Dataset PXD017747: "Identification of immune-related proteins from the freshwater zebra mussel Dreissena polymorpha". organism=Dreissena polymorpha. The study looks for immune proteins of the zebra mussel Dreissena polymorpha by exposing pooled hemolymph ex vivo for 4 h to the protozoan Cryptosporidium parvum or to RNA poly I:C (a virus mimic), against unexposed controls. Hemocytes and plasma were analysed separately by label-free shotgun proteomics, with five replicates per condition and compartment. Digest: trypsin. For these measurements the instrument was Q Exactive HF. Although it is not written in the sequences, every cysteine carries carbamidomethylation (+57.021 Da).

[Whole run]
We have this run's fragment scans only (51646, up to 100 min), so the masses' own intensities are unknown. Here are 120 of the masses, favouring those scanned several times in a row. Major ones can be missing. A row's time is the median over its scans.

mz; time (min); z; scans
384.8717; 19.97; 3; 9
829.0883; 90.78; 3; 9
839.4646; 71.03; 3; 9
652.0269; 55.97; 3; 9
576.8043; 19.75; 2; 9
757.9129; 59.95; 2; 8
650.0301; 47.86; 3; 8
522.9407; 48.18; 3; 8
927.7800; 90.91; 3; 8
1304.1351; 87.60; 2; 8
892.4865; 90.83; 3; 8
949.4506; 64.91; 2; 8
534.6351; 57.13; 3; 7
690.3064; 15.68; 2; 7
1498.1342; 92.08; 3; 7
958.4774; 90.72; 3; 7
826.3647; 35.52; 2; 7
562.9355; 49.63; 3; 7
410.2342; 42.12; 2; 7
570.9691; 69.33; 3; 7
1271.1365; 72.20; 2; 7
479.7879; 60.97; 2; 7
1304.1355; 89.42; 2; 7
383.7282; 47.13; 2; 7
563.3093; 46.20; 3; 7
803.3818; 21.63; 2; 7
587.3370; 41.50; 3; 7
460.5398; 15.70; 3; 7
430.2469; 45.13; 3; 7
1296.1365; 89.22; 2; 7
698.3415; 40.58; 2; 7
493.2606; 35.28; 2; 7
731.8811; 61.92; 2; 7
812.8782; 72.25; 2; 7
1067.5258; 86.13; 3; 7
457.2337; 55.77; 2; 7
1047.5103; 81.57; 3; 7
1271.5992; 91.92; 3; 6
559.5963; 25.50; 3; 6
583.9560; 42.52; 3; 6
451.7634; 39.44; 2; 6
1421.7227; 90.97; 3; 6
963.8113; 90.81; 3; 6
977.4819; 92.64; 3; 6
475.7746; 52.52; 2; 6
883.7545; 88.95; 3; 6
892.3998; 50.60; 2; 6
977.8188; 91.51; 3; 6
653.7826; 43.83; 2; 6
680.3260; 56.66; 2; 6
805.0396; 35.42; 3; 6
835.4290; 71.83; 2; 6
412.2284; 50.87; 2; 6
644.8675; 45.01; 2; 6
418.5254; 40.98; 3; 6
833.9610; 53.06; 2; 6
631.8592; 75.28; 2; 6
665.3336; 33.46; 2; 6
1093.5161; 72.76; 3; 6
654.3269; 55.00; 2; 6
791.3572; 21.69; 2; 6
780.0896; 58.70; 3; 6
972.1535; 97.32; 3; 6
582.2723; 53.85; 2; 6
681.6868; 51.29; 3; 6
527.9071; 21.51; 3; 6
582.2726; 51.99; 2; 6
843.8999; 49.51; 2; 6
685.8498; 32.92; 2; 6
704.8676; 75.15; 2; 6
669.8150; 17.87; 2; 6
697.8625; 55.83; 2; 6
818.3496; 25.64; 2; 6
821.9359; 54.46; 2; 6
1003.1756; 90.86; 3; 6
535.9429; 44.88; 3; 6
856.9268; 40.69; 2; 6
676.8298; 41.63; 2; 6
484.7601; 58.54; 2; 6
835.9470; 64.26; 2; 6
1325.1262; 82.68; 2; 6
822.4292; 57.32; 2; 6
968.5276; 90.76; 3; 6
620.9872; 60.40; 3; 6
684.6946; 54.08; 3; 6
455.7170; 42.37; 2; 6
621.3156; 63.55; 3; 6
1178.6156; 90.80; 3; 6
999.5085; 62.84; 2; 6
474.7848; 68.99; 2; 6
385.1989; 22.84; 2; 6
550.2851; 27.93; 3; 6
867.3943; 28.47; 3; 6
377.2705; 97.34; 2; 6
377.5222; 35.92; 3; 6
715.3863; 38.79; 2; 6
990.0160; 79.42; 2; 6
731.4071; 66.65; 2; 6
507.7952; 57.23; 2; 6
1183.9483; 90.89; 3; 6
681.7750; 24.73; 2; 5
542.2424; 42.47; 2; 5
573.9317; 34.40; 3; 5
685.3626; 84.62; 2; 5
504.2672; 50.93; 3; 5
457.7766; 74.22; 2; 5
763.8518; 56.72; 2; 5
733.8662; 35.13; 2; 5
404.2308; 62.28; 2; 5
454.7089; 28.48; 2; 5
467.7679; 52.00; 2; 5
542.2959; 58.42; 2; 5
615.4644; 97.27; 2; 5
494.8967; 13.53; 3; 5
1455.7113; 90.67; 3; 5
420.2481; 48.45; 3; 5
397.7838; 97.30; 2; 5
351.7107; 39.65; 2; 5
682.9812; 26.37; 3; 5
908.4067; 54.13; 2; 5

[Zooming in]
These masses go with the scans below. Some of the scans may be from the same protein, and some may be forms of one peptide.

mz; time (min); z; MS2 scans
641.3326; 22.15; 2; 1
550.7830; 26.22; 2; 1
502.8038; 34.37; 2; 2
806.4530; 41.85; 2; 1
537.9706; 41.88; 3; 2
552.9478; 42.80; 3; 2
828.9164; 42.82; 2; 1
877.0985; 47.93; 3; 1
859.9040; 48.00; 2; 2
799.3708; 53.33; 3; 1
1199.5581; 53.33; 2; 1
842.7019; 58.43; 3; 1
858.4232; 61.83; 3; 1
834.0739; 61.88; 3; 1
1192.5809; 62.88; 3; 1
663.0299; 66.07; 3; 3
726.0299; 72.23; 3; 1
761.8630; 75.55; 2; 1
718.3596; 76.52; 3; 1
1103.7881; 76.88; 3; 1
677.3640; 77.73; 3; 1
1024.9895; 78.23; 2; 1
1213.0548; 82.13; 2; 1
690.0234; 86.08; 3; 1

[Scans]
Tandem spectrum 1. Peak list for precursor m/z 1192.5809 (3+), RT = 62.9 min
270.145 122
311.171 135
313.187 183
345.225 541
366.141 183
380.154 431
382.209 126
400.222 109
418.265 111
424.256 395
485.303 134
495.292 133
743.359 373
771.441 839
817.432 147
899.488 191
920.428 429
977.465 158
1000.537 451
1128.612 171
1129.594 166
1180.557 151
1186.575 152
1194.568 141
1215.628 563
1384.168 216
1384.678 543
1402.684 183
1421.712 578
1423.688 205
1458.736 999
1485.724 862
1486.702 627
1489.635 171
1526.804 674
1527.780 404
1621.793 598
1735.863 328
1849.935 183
Assignment: ALQGENGEFKHYDVHNLYGWSQTQPTLDAVR picked at isotope +2
Reliability: leaning
Lower-ranked matches: ALQGEN[+0.9840]GEFKHYDVHNLYGWSQTQPTLDAVR picked at isotope +1 - doubtful
The extra dalton could be deamidation or an isotope peak.
What each peak is (first sequence): 345.225 [y3] | 771.441 [y7] | 899.488 [y8] | 1000.537 [y9] | 1128.612 [y10] | 1215.628 [y11] | 1458.736 [y13] | 1621.793 [y14] | 313.187 [b3] | 920.428 [b16^2] | 1384.678 [y12-NH3] | 1194.568 [b11-NH3]

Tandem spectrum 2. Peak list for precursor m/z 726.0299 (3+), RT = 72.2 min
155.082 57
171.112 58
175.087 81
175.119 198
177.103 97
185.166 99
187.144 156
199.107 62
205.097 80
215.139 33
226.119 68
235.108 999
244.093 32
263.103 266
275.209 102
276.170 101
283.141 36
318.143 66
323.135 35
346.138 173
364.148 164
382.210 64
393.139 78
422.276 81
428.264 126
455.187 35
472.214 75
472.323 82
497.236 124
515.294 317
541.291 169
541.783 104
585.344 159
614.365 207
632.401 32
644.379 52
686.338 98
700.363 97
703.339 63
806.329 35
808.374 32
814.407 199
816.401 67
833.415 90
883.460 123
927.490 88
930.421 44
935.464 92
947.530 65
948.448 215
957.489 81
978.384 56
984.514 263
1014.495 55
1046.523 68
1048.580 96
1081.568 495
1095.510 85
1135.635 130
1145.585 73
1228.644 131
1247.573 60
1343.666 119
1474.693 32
Assignment: DFTLNNKDFPGLNDYFKK
Reliability: confident
What each peak is: 275.209 [y2] | 422.276 [y3] | 585.344 [y4] | 700.363 [y5] | 814.407 [y6] | 927.490 [y7] | 984.514 [y8] | 1081.568 [y9] | 541.291 [y9^2] | 1228.644 [y10] | 1343.666 [y11] | 957.489 [y16^2] | 263.103 [b2] | 364.148 [b3] | 833.415 [b7] | 948.448 [b8] | 1095.510 [b9] | 346.138 [b3-H2O] | 816.401 [b7-NH3] | 930.421 [b8-H2O] | 235.108 [a2] | 155.082 [internal PG] | 171.112 [internal GL] | 187.144 [internal TL-CO] | 215.139 [internal TL] | 276.170 [internal FK] | 382.210 [internal PGLN] | 393.139 [internal NDY] | 472.214 [internal NNKD] | 497.236 [internal PGLND]

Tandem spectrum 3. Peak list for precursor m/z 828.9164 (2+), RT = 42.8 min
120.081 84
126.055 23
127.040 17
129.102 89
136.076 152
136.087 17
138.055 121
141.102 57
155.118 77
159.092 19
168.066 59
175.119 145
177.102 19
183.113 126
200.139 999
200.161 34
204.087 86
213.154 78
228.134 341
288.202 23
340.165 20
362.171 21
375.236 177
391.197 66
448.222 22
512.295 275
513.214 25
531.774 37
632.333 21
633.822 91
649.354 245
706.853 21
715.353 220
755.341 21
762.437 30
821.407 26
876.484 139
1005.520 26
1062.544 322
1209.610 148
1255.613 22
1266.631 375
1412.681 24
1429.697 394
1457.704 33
Assignment: NIYGFGENIHHSLR
Reliability: confident
What each peak is: 175.119 [y1] | 288.202 [y2] | 375.236 [y3] | 512.295 [y4] | 649.354 [y5] | 762.437 [y6] | 876.484 [y7] | 1005.520 [y8] | 1062.544 [y9] | 531.774 [y9^2] | 1209.610 [y10] | 1266.631 [y11] | 633.822 [y11^2] | 1429.697 [y12] | 715.353 [y12^2] | 228.134 [b2] | 391.197 [b3] | 448.222 [b4] | 632.333 [y5-NH3] | 1412.681 [y12-NH3] | 200.139 [a2] | 120.081 [imm(F)] | 136.076 [imm(Y)]

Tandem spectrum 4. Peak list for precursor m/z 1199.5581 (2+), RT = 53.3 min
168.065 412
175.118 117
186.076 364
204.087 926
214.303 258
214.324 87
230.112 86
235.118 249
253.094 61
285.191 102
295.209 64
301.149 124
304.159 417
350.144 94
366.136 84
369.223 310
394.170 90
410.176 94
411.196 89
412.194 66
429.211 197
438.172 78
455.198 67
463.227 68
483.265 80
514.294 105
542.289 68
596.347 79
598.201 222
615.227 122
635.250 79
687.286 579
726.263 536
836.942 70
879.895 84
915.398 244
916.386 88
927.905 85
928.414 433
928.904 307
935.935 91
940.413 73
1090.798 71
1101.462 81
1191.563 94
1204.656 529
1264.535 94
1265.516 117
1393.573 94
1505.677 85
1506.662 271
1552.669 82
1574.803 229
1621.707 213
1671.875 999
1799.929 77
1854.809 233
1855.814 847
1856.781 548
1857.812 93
Assignment: TQAAGIPHDIQYADIDHMDER picked at isotope +2
Reliability: confident
What each peak is: 175.118 [y1] | 304.159 [y2] | 687.286 [y5] | 915.398 [y7] | 1101.462 [y9] | 1264.535 [y10] | 1505.677 [y12] | 1854.809 [y15] | 927.905 [y15^2] | 230.112 [b2] | 301.149 [b3] | 429.211 [b5] | 542.289 [b6] | 411.196 [b5-H2O] | 514.294 [a6] | 928.414 [y15^2 13C] | 1855.814 [y15 13C]

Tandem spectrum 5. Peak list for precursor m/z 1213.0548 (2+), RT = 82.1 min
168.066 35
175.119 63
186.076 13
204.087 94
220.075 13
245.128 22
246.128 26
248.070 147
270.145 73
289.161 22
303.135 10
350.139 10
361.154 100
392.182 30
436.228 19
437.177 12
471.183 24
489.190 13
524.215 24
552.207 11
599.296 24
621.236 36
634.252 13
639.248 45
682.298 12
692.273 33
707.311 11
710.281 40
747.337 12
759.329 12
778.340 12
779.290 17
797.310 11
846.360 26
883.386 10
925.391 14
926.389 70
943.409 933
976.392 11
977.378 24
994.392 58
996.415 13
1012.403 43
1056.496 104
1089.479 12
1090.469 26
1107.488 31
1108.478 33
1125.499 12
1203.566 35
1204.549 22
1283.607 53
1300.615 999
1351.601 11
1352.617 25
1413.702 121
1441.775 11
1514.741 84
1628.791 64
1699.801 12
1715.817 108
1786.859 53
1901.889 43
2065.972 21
Assignment: SCIYDASNTLPFIPSCYFNR
Reliability: confident
What each peak is: 175.119 [y1] | 289.161 [y2] | 436.228 [y3] | 599.296 [y4] | 759.329 [y5] | 846.360 [y6] | 943.409 [y7] | 1056.496 [y8] | 1203.566 [y9] | 1300.615 [y10] | 1413.702 [y11] | 1514.741 [y12] | 1628.791 [y13] | 1715.817 [y14] | 1786.859 [y15] | 1901.889 [y16] | 248.070 [b2] | 361.154 [b3] | 524.215 [b4] | 639.248 [b5] | 710.281 [b6] | 797.310 [b7] | 1012.403 [b9] | 1125.499 [b10] | 925.391 [y7-H2O] | 926.389 [y7-NH3] | 621.236 [b5-H2O] | 692.273 [b6-H2O] | 994.392 [b9-H2O] | 1107.488 [b10-H2O] | 1351.601 [b12-H2O] | 220.075 [a2] | 1204.549 [parent-NH3^2] | 245.128 [internal PF] | 392.182 [internal IYD]

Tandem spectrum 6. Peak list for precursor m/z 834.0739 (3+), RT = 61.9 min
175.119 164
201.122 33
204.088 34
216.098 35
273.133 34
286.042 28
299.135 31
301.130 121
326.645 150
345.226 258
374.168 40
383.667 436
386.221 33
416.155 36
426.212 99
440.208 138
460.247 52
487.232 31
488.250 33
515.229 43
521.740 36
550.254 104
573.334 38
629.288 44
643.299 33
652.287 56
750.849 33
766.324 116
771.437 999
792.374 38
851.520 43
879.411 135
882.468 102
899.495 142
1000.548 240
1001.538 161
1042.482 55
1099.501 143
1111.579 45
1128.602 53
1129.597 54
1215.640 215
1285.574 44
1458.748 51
Assignment: HYDVHNLYGWSQTQPTLDAVR
Reliability: confident
What each peak is: 175.119 [y1] | 345.226 [y3] | 460.247 [y4] | 573.334 [y5] | 771.437 [y7] | 386.221 [y7^2] | 899.495 [y8] | 1000.548 [y9] | 1128.602 [y10] | 1215.640 [y11] | 1458.748 [y13] | 301.130 [b2] | 416.155 [b3] | 515.229 [b4] | 652.287 [b5] | 326.645 [b5^2] | 766.324 [b6] | 383.667 [b6^2] | 879.411 [b7] | 440.208 [b7^2] | 1042.482 [b8] | 521.740 [b8^2] | 1099.501 [b9] | 550.254 [b9^2] | 1285.574 [b10] | 643.299 [b10^2] | 750.849 [b12^2] | 882.468 [y8-NH3] | 1111.579 [y10-NH3] | 273.133 [a2] | 487.232 [a4] | 216.098 [internal SQ] | 1129.597 [y10 13C]

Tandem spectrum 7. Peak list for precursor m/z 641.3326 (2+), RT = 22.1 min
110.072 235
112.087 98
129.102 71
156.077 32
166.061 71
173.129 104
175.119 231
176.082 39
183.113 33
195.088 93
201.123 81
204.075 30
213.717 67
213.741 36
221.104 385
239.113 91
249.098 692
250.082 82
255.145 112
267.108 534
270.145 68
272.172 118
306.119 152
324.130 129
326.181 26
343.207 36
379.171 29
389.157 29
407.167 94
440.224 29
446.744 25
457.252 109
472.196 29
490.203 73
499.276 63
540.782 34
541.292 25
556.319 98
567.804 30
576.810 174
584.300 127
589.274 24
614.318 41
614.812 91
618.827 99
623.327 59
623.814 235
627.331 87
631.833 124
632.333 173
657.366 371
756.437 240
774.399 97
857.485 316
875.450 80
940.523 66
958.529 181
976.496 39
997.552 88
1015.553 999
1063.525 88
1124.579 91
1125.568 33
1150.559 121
Assignment: EHGTTVTVNAPR
Reliability: confident
What each peak is: 175.119 [y1] | 272.172 [y2] | 343.207 [y3] | 457.252 [y4] | 556.319 [y5] | 657.366 [y6] | 756.437 [y7] | 857.485 [y8] | 958.529 [y9] | 1015.553 [y10] | 576.810 [y11^2] | 267.108 [b2] | 324.130 [b3] | 255.145 [y2-NH3] | 326.181 [y3-NH3] | 440.224 [y4-NH3] | 940.523 [y9-H2O] | 499.276 [y10-H2O^2] | 567.804 [y11-H2O^2] | 249.098 [b2-H2O] | 306.119 [b3-H2O] | 407.167 [b4-H2O] | 239.113 [a2] | 173.129 [internal TV-CO] | 183.113 [internal TV-H2O] | 195.088 [internal HG] | 201.123 [internal TV] | 110.072 [imm(H)] | 112.087 [imm(R-NH3)]

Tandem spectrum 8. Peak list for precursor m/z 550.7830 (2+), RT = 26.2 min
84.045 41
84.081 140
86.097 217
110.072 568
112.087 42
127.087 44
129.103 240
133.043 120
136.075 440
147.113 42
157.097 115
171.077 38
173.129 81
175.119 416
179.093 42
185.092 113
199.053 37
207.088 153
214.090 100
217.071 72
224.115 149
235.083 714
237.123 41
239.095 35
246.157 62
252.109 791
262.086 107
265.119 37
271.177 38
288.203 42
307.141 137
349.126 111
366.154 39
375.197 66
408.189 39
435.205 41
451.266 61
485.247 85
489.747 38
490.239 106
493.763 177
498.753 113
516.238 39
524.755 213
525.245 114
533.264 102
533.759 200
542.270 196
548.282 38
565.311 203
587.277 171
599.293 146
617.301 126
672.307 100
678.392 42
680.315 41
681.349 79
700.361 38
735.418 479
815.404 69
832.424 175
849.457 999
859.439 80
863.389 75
Assignment: NHNGINYLR
Reliability: confident
What each peak is: 175.119 [y1] | 288.203 [y2] | 451.266 [y3] | 565.311 [y4] | 678.392 [y5] | 735.418 [y6] | 849.457 [y7] | 493.763 [y8^2] | 252.109 [b2] | 366.154 [b3] | 271.177 [y2-NH3] | 548.282 [y4-NH3] | 832.424 [y7-NH3] | 485.247 [y8-NH3^2] | 235.083 [b2-NH3] | 349.126 [b3-NH3] | 224.115 [a2] | 542.270 [parent-NH3^2] | 86.097 [imm(L/I)] | 110.072 [imm(H)] | 112.087 [imm(R-NH3)] | 136.075 [imm(Y)]

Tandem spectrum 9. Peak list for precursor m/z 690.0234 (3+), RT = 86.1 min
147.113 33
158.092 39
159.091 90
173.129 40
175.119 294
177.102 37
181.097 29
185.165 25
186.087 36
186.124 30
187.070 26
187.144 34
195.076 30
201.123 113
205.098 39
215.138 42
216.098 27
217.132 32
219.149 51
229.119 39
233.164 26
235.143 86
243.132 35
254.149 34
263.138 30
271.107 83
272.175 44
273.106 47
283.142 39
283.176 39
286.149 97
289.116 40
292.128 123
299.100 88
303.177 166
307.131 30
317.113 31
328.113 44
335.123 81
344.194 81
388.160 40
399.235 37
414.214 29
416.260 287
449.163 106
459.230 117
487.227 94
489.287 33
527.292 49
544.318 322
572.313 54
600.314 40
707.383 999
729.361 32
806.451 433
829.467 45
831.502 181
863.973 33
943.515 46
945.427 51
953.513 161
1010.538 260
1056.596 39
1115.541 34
Assignment: VSNWIETDLGFVYQLQR
Reliability: confident
What each peak is: 175.119 [y1] | 303.177 [y2] | 416.260 [y3] | 544.318 [y4] | 707.383 [y5] | 806.451 [y6] | 953.513 [y7] | 1010.538 [y8] | 487.227 [b4] | 600.314 [b5] | 729.361 [b6] | 945.427 [b8] | 1115.541 [b10] | 158.092 [y1-NH3] | 286.149 [y2-NH3] | 399.235 [y3-NH3] | 527.292 [y4-NH3] | 283.142 [b3-H2O] | 177.102 [internal GF-CO] | 201.123 [internal DL-CO] | 205.098 [internal GF] | 215.138 [internal IE-CO] | 229.119 [internal DL] | 235.143 [internal VY-CO] | 243.132 [internal IE] | 263.138 [internal VY] | 292.128 [internal YQ] | 388.160 [internal SNW] | 414.214 [internal NWI] | 159.091 [imm(W)]

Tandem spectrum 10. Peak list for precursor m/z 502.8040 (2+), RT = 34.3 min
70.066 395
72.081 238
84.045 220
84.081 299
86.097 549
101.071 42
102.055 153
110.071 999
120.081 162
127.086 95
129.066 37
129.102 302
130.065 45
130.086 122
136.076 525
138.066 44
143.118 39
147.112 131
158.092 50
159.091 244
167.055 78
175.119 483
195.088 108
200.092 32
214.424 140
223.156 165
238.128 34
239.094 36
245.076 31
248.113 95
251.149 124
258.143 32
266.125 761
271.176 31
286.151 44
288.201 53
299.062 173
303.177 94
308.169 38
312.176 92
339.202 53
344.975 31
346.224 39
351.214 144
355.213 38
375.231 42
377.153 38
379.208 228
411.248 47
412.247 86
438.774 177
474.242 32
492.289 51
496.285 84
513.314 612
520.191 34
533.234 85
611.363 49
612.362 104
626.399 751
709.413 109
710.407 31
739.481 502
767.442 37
Assignment: AGHILPLQR
Reliability: confident
What each peak is: 175.119 [y1] | 303.177 [y2] | 513.314 [y4] | 626.399 [y5] | 739.481 [y6] | 438.774 [y7^2] | 129.066 [b2] | 266.125 [b3] | 379.208 [b4] | 492.289 [b5] | 158.092 [y1-NH3] | 286.151 [y2-NH3] | 496.285 [y4-NH3] | 248.113 [b3-H2O] | 101.071 [a2] | 238.128 [a3] | 351.214 [a4] | 195.088 [internal GH] | 223.156 [internal HI-CO] | 251.149 [internal HI] | 308.169 [internal GHI] | 339.202 [internal PLQ] | 70.066 [imm(P)] | 84.045 [imm(Q-NH3)] | 86.097 [imm(L/I)] | 110.071 [imm(H)]

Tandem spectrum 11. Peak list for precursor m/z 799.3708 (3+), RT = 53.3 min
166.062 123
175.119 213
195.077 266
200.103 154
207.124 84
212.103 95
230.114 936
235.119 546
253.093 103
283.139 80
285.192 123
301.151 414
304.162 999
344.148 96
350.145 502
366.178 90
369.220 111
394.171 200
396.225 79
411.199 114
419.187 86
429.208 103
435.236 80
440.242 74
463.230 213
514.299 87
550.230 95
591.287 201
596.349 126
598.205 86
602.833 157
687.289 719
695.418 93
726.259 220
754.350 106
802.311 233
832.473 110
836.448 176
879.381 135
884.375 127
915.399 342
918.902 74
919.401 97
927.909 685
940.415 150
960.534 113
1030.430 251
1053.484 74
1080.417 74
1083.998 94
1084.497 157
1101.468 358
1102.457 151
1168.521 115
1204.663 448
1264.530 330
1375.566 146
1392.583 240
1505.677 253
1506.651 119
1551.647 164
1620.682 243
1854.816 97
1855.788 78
Assignment: TQAAGIPHDIQYADIDHMDER
Reliability: confident
What each peak is: 175.119 [y1] | 304.162 [y2] | 419.187 [y3] | 550.230 [y4] | 687.289 [y5] | 344.148 [y5^2] | 802.311 [y6] | 915.399 [y7] | 1030.430 [y8] | 1101.468 [y9] | 1264.530 [y10] | 1392.583 [y11] | 1505.677 [y12] | 1620.682 [y13] | 879.381 [y14^2] | 1854.816 [y15] | 927.909 [y15^2] | 1083.998 [y19^2] | 230.114 [b2] | 301.151 [b3] | 429.208 [b5] | 1375.566 [y11-NH3] | 918.902 [y15-H2O^2] | 919.401 [y15-NH3^2] | 212.103 [b2-H2O] | 283.139 [b3-H2O] | 411.199 [b5-H2O] | 200.103 [internal QA] | 207.124 [internal PH-CO] | 235.119 [internal PH] | 253.093 [internal HD] | 350.145 [internal PHD] | 366.178 [internal HDI] | 463.230 [internal IPHD] | 591.287 [internal PHDIQ] | 754.350 [internal PHDIQY] | 1084.497 [y19^2 13C]

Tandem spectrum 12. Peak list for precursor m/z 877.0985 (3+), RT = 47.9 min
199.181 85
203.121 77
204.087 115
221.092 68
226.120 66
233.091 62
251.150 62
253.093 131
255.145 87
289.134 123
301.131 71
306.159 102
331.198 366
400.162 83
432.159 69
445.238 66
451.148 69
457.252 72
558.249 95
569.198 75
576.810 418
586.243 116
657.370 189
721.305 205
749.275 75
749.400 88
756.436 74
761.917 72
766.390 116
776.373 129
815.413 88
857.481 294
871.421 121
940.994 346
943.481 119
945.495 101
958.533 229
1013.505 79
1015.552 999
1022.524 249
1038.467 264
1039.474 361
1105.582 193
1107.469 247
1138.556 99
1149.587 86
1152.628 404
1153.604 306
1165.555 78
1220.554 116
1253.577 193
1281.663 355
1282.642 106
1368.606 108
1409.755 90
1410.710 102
Assignment: no reliable match

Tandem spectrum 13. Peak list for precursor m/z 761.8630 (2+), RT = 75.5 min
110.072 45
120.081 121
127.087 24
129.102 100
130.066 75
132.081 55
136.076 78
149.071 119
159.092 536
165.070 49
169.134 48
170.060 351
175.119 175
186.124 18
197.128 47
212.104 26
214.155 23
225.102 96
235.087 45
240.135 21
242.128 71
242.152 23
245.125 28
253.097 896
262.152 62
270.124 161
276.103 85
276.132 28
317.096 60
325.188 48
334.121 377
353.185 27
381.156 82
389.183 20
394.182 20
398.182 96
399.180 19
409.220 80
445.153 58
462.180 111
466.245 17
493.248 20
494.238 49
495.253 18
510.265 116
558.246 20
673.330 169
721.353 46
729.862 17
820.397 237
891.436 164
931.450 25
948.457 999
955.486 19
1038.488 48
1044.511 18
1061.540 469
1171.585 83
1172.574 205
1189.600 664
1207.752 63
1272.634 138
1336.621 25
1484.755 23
Assignment: WM[+15.9949]QLGAFYTFSR
Reliability: confident
What each peak is: 175.119 [y1] | 262.152 [y2] | 409.220 [y3] | 510.265 [y4] | 673.330 [y5] | 820.397 [y6] | 891.436 [y7] | 948.457 [y8] | 1061.540 [y9] | 1189.600 [y10] | 334.121 [b2] | 462.180 [b3] | 245.125 [y2-NH3] | 1044.511 [y9-NH3] | 1171.585 [y10-H2O] | 1172.574 [y10-NH3] | 1272.634 [y11-CH4SO] | 270.124 [b2-CH4SO] | 398.182 [b3-CH4SO] | 445.153 [b3-NH3] | 729.862 [parent-CH4SO^2] | 214.155 [internal QL-CO] | 242.152 [internal QL] | 276.103 [internal M[+15.9949]Q] | 276.132 [internal GAF] | 389.183 [internal M[+15.9949]QL] | 120.081 [imm(F)] | 136.076 [imm(Y)] | 159.092 [imm(W)]

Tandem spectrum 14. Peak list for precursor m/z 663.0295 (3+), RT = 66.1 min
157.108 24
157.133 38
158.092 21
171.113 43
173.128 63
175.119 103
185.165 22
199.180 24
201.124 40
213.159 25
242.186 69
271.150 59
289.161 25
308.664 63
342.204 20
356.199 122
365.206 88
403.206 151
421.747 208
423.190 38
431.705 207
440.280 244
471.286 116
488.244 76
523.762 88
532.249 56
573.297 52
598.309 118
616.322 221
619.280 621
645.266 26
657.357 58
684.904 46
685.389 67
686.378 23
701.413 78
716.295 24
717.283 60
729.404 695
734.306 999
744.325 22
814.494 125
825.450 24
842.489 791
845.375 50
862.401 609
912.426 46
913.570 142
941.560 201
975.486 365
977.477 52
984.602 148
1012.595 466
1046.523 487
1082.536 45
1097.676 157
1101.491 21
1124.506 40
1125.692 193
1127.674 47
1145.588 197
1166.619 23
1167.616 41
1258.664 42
Assignment: RNPFTLLVALKDSENGGR
Reliability: confident
What each peak is: 175.119 [y1] | 289.161 [y3] | 403.206 [y4] | 532.249 [y5] | 619.280 [y6] | 734.306 [y7] | 862.401 [y8] | 431.705 [y8^2] | 975.486 [y9] | 488.244 [y9^2] | 1046.523 [y10] | 523.762 [y10^2] | 1145.588 [y11] | 573.297 [y11^2] | 1258.664 [y12] | 686.378 [y13^2] | 271.150 [b2] | 616.322 [b5] | 308.664 [b5^2] | 729.404 [b6] | 365.206 [b6^2] | 842.489 [b7] | 421.747 [b7^2] | 941.560 [b8] | 471.286 [b8^2] | 1012.595 [b9] | 1125.692 [b10] | 684.904 [b12^2] | 157.108 [y1-H2O] | 158.092 [y1-NH3] | 716.295 [y7-H2O] | 717.283 [y7-NH3] | 845.375 [y8-NH3] | 423.190 [y8-NH3^2] | 598.309 [b5-H2O] | 356.199 [b6-H2O^2] | 825.450 [b7-NH3] | 701.413 [a6] | 814.494 [a7] | 984.602 [a9] | 1097.676 [a10] | 657.357 [parent-NH3^3] | 171.113 [internal VA] | 185.165 [internal LV-CO] | 213.159 [internal LV] | 242.186 [internal LK]

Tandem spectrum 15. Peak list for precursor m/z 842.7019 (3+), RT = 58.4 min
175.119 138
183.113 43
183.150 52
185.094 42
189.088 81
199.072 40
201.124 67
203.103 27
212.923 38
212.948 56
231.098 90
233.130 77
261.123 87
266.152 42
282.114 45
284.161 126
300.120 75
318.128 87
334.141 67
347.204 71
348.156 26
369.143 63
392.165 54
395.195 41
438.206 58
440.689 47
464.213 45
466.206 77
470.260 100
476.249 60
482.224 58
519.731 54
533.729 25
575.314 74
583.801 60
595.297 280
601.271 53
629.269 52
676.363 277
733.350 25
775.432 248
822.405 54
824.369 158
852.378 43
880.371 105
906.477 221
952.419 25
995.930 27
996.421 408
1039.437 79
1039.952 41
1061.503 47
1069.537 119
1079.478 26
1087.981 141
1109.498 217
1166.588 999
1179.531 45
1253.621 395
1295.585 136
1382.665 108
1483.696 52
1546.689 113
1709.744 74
Assignment: STYPSSGHYGGHWLGDNDSFWR
Reliability: confident
What each peak is: 175.119 [y1] | 595.297 [y4] | 824.369 [y6] | 996.421 [y8] | 1109.498 [y9] | 1295.585 [y10] | 1546.689 [y13] | 1709.744 [y14] | 952.419 [y16^2] | 995.930 [y17^2] | 1039.437 [y18^2] | 1087.981 [y19^2] | 189.088 [b2] | 1079.478 [y19-NH3^2] | 334.141 [b3-H2O] | 348.156 [internal YPS] | 466.206 [internal PSSGH] | 629.269 [internal PSSGHY]

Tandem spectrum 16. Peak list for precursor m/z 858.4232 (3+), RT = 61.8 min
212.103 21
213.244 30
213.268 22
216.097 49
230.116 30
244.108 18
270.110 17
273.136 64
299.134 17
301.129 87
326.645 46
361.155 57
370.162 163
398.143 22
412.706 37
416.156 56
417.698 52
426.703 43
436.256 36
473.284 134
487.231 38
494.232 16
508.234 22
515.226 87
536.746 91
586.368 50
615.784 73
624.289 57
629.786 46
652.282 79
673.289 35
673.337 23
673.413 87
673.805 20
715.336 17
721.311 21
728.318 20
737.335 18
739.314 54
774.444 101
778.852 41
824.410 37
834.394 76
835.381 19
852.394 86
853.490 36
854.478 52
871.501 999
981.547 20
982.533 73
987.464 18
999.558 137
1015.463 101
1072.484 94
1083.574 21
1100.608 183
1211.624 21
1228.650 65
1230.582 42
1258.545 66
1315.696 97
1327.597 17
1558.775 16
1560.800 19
Assignment: HYDVHSLYGWSQTQPTSIGLQR
Reliability: confident
What each peak is: 473.284 [y4] | 586.368 [y5] | 774.444 [y7] | 871.501 [y8] | 436.256 [y8^2] | 999.558 [y9] | 1100.608 [y10] | 1228.650 [y11] | 1315.696 [y12] | 301.129 [b2] | 416.156 [b3] | 515.226 [b4] | 652.282 [b5] | 326.645 [b5^2] | 739.314 [b6] | 370.162 [b6^2] | 852.394 [b7] | 426.703 [b7^2] | 1015.463 [b8] | 508.234 [b8^2] | 1072.484 [b9] | 536.746 [b9^2] | 629.786 [b10^2] | 737.335 [b12^2] | 853.490 [y8-H2O] | 854.478 [y8-NH3] | 981.547 [y9-H2O] | 982.533 [y9-NH3] | 1083.574 [y10-NH3] | 1211.624 [y11-NH3] | 398.143 [b3-H2O] | 721.311 [b6-H2O] | 361.155 [b6-H2O^2] | 834.394 [b7-H2O] | 417.698 [b7-H2O^2] | 1327.597 [b11-H2O] | 728.318 [b12-H2O^2] | 778.852 [b13-H2O^2] | 273.136 [a2] | 487.231 [a4] | 624.289 [a5] | 824.410 [a7] | 987.464 [a8] | 212.103 [internal QT-H2O] | 216.097 [internal SQ] | 230.116 [internal QT] | 244.108 [internal GW]

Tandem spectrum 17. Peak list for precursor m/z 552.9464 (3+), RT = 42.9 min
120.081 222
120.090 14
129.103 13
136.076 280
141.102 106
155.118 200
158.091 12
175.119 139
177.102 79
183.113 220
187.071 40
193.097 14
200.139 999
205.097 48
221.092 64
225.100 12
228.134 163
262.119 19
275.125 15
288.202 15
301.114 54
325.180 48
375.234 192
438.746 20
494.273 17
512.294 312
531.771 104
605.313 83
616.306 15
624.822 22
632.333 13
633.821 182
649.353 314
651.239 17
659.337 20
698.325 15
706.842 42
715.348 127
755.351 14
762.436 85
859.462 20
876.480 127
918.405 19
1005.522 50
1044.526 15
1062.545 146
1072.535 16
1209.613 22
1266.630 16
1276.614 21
Same neutral mass as scan 3, at another charge and at about the same time. The peaks in common include that scan's y7, y8, y9, y9^2, y10, y11, y11^2 and y12^2.
Assignment: NIYGFGENIHHSLR
Reliability: confident
What each peak is: 175.119 [y1] | 288.202 [y2] | 375.234 [y3] | 512.294 [y4] | 649.353 [y5] | 325.180 [y5^2] | 762.436 [y6] | 876.480 [y7] | 438.746 [y7^2] | 1005.522 [y8] | 1062.545 [y9] | 531.771 [y9^2] | 1209.613 [y10] | 605.313 [y10^2] | 1266.630 [y11] | 633.821 [y11^2] | 715.348 [y12^2] | 228.134 [b2] | 158.091 [y1-NH3] | 1044.526 [y9-H2O] | 706.842 [y12-NH3^2] | 200.139 [a2] | 177.102 [internal GF-CO] | 187.071 [internal GE] | 193.097 [internal YG-CO] | 205.097 [internal GF] | 221.092 [internal YG] | 225.100 [internal HS] | 262.119 [internal GFG] | 275.125 [internal HH] | 301.114 [internal GEN] | 120.081 [imm(F)] | 136.076 [imm(Y)]

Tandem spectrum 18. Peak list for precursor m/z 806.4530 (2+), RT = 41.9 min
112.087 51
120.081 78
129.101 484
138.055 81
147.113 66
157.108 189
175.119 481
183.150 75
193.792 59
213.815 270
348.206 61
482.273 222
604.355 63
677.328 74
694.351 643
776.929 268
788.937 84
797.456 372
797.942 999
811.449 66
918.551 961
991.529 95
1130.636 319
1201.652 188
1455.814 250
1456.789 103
Assignment: RPVEPDSPIPLHVR
Reliability: fairly confident
What each peak is: 175.119 [y1] | 918.551 [y8] | 1130.636 [y10] | 1455.814 [y13] | 482.273 [b4] | 694.351 [b6] | 991.529 [b9] | 1201.652 [b11] | 157.108 [y1-H2O] | 604.355 [y5-NH3] | 677.328 [b6-NH3] | 797.456 [parent-H2O^2] | 797.942 [parent-NH3^2] | 348.206 [internal PLH] | 112.087 [imm(R-NH3)]

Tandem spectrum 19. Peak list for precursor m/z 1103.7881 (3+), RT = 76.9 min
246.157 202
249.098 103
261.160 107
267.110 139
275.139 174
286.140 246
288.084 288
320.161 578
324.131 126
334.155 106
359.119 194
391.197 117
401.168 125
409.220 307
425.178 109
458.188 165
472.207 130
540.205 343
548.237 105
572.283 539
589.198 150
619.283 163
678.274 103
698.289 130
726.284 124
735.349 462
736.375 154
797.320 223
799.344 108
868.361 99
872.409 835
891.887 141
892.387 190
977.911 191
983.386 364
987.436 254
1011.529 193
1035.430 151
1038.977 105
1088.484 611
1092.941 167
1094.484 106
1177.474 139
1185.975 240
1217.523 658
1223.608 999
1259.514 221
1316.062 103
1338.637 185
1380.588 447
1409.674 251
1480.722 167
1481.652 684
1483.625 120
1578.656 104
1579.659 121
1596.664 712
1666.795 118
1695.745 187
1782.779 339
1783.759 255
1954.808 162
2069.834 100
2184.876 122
Assignment: GYVADGDLFWDDGDSVDTYETDHYYYAR picked at isotope +1
Reliability: confident
What each peak is: 246.157 [y2] | 409.220 [y3] | 572.283 [y4] | 735.349 [y5] | 872.409 [y6] | 987.436 [y7] | 1088.484 [y8] | 1217.523 [y9] | 1380.588 [y10] | 1481.652 [y11] | 1596.664 [y12] | 1695.745 [y13] | 1782.779 [y14] | 891.887 [y14^2] | 1954.808 [y16] | 977.911 [y16^2] | 2069.834 [y17] | 1035.430 [y17^2] | 2184.876 [y18] | 1092.941 [y18^2] | 1185.975 [y19^2] | 1259.514 [y20^2] | 1316.062 [y21^2] | 320.161 [b3] | 391.197 [b4] | 678.274 [b7] | 1578.656 [y12-H2O] | 1579.659 [y12-NH3] | 1177.474 [y19-NH3^2] | 261.160 [internal LF] | 286.140 [internal VAD] | 288.084 [internal DGD] | 334.155 [internal FW] | 359.119 [internal ADGD] | 401.168 [internal DGDL] | 892.387 [y14^2 13C]

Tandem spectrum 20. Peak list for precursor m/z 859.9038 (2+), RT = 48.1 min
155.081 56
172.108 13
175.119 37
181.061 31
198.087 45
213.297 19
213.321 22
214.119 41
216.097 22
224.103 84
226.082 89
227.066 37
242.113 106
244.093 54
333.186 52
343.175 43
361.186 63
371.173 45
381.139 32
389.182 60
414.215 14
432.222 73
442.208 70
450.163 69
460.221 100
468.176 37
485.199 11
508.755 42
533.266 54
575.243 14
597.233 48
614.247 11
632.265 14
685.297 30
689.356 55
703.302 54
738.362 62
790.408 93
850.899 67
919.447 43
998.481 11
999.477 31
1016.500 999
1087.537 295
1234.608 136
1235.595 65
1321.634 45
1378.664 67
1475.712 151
Assignment: QDPGSFAPETGVAEASR
Reliability: confident
What each peak is: 175.119 [y1] | 333.186 [y3] | 533.266 [y5] | 689.356 [y7] | 790.408 [y8] | 919.447 [y9] | 460.221 [y9^2] | 1016.500 [y10] | 508.755 [y10^2] | 1087.537 [y11] | 1234.608 [y12] | 1321.634 [y13] | 1378.664 [y14] | 1475.712 [y15] | 738.362 [y15^2] | 244.093 [b2] | 485.199 [b5] | 632.265 [b6] | 703.302 [b7] | 998.481 [y10-H2O] | 999.477 [y10-NH3] | 226.082 [b2-H2O] | 227.066 [b2-NH3] | 381.139 [b4-NH3] | 468.176 [b5-NH3] | 614.247 [b6-H2O] | 685.297 [b7-H2O] | 216.097 [a2] | 850.899 [parent-H2O^2] | 155.081 [internal PG] | 224.103 [internal PGS-H2O] | 242.113 [internal PGS] | 389.182 [internal PGSF]

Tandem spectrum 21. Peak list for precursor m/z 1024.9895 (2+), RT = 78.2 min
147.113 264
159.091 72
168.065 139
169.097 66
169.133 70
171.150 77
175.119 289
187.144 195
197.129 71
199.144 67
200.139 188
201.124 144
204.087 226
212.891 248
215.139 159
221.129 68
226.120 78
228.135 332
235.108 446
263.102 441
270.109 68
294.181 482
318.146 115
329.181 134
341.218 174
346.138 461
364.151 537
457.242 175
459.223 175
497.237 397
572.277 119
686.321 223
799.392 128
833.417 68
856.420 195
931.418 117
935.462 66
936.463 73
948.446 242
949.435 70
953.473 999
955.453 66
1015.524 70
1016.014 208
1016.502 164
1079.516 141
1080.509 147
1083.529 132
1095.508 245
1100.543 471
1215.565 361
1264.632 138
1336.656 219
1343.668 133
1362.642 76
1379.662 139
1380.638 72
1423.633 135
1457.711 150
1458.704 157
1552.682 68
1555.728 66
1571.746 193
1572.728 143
Assignment: DFTLNNKDFPGLNDYFK picked at isotope +1
Reliability: confident
What each peak is: 147.113 [y1] | 294.181 [y2] | 457.242 [y3] | 572.277 [y4] | 686.321 [y5] | 799.392 [y6] | 856.420 [y7] | 953.473 [y8] | 1100.543 [y9] | 1215.565 [y10] | 1343.668 [y11] | 1457.711 [y12] | 1571.746 [y13] | 263.102 [b2] | 364.151 [b3] | 833.417 [b7] | 948.446 [b8] | 1095.508 [b9] | 935.462 [y8-H2O] | 1083.529 [y9-NH3] | 346.138 [b3-H2O] | 459.223 [b4-H2O] | 931.418 [b8-NH3] | 1458.704 [b13-H2O] | 235.108 [a2] | 187.144 [internal TL-CO] | 197.129 [internal TL-H2O] | 200.139 [internal LN-CO] | 215.139 [internal TL] | 228.135 [internal LN] | 329.181 [internal TLN] | 497.237 [internal PGLND] | 936.463 [y8-H2O 13C]

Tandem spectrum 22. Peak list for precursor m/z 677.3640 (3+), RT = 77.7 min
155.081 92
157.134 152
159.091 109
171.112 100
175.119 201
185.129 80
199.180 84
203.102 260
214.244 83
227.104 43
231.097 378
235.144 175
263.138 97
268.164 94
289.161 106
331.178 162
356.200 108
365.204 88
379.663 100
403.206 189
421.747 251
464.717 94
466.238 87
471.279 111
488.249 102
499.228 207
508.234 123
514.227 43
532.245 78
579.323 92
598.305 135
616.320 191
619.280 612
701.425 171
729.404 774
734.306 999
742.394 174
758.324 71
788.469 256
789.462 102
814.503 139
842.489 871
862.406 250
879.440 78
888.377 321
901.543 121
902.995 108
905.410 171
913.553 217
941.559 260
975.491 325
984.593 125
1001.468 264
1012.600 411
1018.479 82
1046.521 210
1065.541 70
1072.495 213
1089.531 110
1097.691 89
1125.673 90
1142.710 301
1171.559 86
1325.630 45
Against scan 14, the neutral mass is about 43.00 Da heavier. Shared peaks include that scan's b9, b10, y1, y3, y4, y5, y6 and y7. Shifted by that mass: scan 14's y8 to 905.410, y9 to 1018.479, y10 to 1089.531.
Assignment: RNPFTLLVALK[+43.0058]DSENGGR
Reliability: fairly confident
What each peak is: 175.119 [y1] | 289.161 [y3] | 403.206 [y4] | 532.245 [y5] | 619.280 [y6] | 734.306 [y7] | 905.410 [y8] | 1018.479 [y9] | 1089.531 [y10] | 616.320 [b5] | 729.404 [b6] | 365.204 [b6^2] | 842.489 [b7] | 421.747 [b7^2] | 941.559 [b8] | 471.279 [b8^2] | 1012.600 [b9] | 1125.673 [b10] | 888.377 [y8-NH3] | 1001.468 [y9-NH3] | 1072.495 [y10-NH3] | 1171.559 [y11-NH3] | 598.305 [b5-H2O] | 356.200 [b6-H2O^2] | 984.593 [a9] | 157.134 [internal AL-CO] | 171.112 [internal VA] | 185.129 [internal AL]

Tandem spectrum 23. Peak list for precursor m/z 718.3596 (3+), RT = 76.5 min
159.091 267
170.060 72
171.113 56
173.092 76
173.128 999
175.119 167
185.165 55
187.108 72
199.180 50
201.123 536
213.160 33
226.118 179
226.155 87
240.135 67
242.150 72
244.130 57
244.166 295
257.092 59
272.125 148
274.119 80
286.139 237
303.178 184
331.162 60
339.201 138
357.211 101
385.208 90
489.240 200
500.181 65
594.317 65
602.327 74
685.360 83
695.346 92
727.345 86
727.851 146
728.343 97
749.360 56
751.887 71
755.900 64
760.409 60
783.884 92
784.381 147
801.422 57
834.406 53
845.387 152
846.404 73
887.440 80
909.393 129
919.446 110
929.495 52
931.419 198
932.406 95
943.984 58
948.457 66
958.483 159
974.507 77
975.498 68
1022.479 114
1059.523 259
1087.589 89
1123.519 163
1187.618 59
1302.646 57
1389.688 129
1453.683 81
Assignment: SLLGDVLSDKTLCM[+15.9949]IGEQR picked at isotope +2
Reliability: fairly confident
What each peak is: 175.119 [y1] | 303.178 [y2] | 489.240 [y4] | 602.327 [y5] | 749.360 [y6] | 909.393 [y7] | 1022.479 [y8] | 1123.519 [y9] | 1453.683 [y12] | 727.345 [y12^2] | 783.884 [y13^2] | 919.446 [y16^2] | 201.123 [b2] | 685.360 [y6-CH4SO] | 958.483 [y8-CH4SO] | 1059.523 [y9-CH4SO] | 1187.618 [y10-CH4SO] | 1302.646 [y11-CH4SO] | 1389.688 [y12-CH4SO] | 695.346 [y12-CH4SO^2] | 751.887 [y13-CH4SO^2] | 887.440 [y16-CH4SO^2] | 173.128 [a2] | 272.125 [internal GDV] | 286.139 [internal LGD] | 331.162 [internal SDK] | 385.208 [internal LGDV] | 727.851 [y12^2 13C] | 784.381 [y13^2 13C]

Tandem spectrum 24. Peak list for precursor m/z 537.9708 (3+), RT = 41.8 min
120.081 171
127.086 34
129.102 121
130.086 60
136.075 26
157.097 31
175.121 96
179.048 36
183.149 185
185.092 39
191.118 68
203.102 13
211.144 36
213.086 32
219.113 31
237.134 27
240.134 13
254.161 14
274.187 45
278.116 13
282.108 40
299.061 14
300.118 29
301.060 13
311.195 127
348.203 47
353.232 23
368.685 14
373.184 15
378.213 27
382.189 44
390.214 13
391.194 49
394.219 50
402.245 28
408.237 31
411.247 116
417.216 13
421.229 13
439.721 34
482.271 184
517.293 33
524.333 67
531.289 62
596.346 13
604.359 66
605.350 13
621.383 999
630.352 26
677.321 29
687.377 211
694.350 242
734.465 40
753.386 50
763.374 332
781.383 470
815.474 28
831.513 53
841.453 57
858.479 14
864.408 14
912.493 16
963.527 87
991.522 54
Same neutral mass as scan 18, at another charge and at about the same time. The peaks in common include scan 18's b4, b6, b9 and y1.
Assignment: RPVEPDSPIPLHVR
Reliability: confident
What each peak is: 175.121 [y1] | 274.187 [y2] | 411.247 [y3] | 524.333 [y4] | 621.383 [y5] | 311.195 [y5^2] | 734.465 [y6] | 831.513 [y7] | 517.293 [y9^2] | 254.161 [b2] | 353.232 [b3] | 482.271 [b4] | 694.350 [b6] | 781.383 [b7] | 391.194 [b7^2] | 439.721 [b8^2] | 991.522 [b9] | 394.219 [y3-NH3] | 604.359 [y5-NH3] | 237.134 [b2-NH3] | 677.321 [b6-NH3] | 763.374 [b7-H2O] | 382.189 [b7-H2O^2] | 753.386 [a7] | 963.527 [a9] | 157.097 [internal SP-CO] | 183.149 [internal PI-CO] | 185.092 [internal SP] | 211.144 [internal PI] | 213.086 [internal PD] | 282.108 [internal PDS-H2O] | 300.118 [internal PDS] | 348.203 [internal PLH]

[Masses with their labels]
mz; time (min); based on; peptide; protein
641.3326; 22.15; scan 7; EHGTTVTVNAPR; Maltase (A0A9D3Y8W0)
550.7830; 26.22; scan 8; NHNGINYLR; Maltase (A0A9D3Y8W0)
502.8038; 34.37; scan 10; AGHILPLQR; Maltase (A0A9D3Y8W0)
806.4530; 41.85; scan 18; RPVEPDSPIPLHVR; Maltase (A0A9D3Y8W0)
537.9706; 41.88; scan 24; RPVEPDSPIPLHVR; Maltase (A0A9D3Y8W0)
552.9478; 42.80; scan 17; NIYGFGENIHHSLR; Maltase (A0A9D3Y8W0)
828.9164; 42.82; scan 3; NIYGFGENIHHSLR; Maltase (A0A9D3Y8W0)
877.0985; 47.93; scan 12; unknown; -
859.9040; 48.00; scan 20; QDPGSFAPETGVAEASR; Maltase (A0A9D3Y8W0)
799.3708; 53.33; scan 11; TQAAGIPHDIQYADIDHMDER; Maltase (A0A9D3Y8W0)
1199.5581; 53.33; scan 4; TQAAGIPHDIQYADIDHMDER picked at isotope +2; Maltase (A0A9D3Y8W0)
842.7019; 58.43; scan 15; STYPSSGHYGGHWLGDNDSFWR; Maltase (A0A9D3Y8W0)
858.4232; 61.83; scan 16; HYDVHSLYGWSQTQPTSIGLQR; Maltase (A0A9D3Y8W0)
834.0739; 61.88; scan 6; HYDVHNLYGWSQTQPTLDAVR; Maltase (A0A9D3Y8W0)
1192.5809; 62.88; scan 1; ALQGENGEFKHYDVHNLYGWSQTQPTLDAVR picked at isotope +2 (uncertain); Maltase (A0A9D3Y8W0)
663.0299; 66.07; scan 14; RNPFTLLVALKDSENGGR; Maltase (A0A9D3Y8W0)
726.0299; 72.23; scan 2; DFTLNNKDFPGLNDYFKK; Maltase (A0A9D3Y8W0)
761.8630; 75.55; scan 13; WM[+15.9949]QLGAFYTFSR; Maltase (A0A9D3Y8W0)
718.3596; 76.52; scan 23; SLLGDVLSDKTLCM[+15.9949]IGEQR picked at isotope +2; Maltase (A0A9D3Y8W0)
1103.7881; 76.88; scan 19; GYVADGDLFWDDGDSVDTYETDHYYYAR picked at isotope +1; Maltase (A0A9D3Y8W0)
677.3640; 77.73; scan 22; RNPFTLLVALK[+43.0058]DSENGGR; Maltase (A0A9D3Y8W0)
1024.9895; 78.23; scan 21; DFTLNNKDFPGLNDYFK picked at isotope +1; Maltase (A0A9D3Y8W0)
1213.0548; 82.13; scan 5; SCIYDASNTLPFIPSCYFNR; Maltase (A0A9D3Y8W0)
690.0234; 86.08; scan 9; VSNWIETDLGFVYQLQR; Maltase (A0A9D3Y8W0)

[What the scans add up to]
- Scans 1, 2, 3, 4, 5, 6, 7, 8, 9, 10, 11, 13, 14, 15, 16, 17, 18, 19, 20, 21, 22, 23 and 24: 19 peptides of Maltase (DPMN_083432, A0A9D3Y8W0). These scans cover residues 1066-1082, 1190-1203, 1353-1370, 1536-1566, 1639-1676, 1769-1791, 1801-1846, 1957-1976, 2248-2268, 2431-2449, 2455-2476, 2488-2509 and 2670-2681 of its 2752 residues.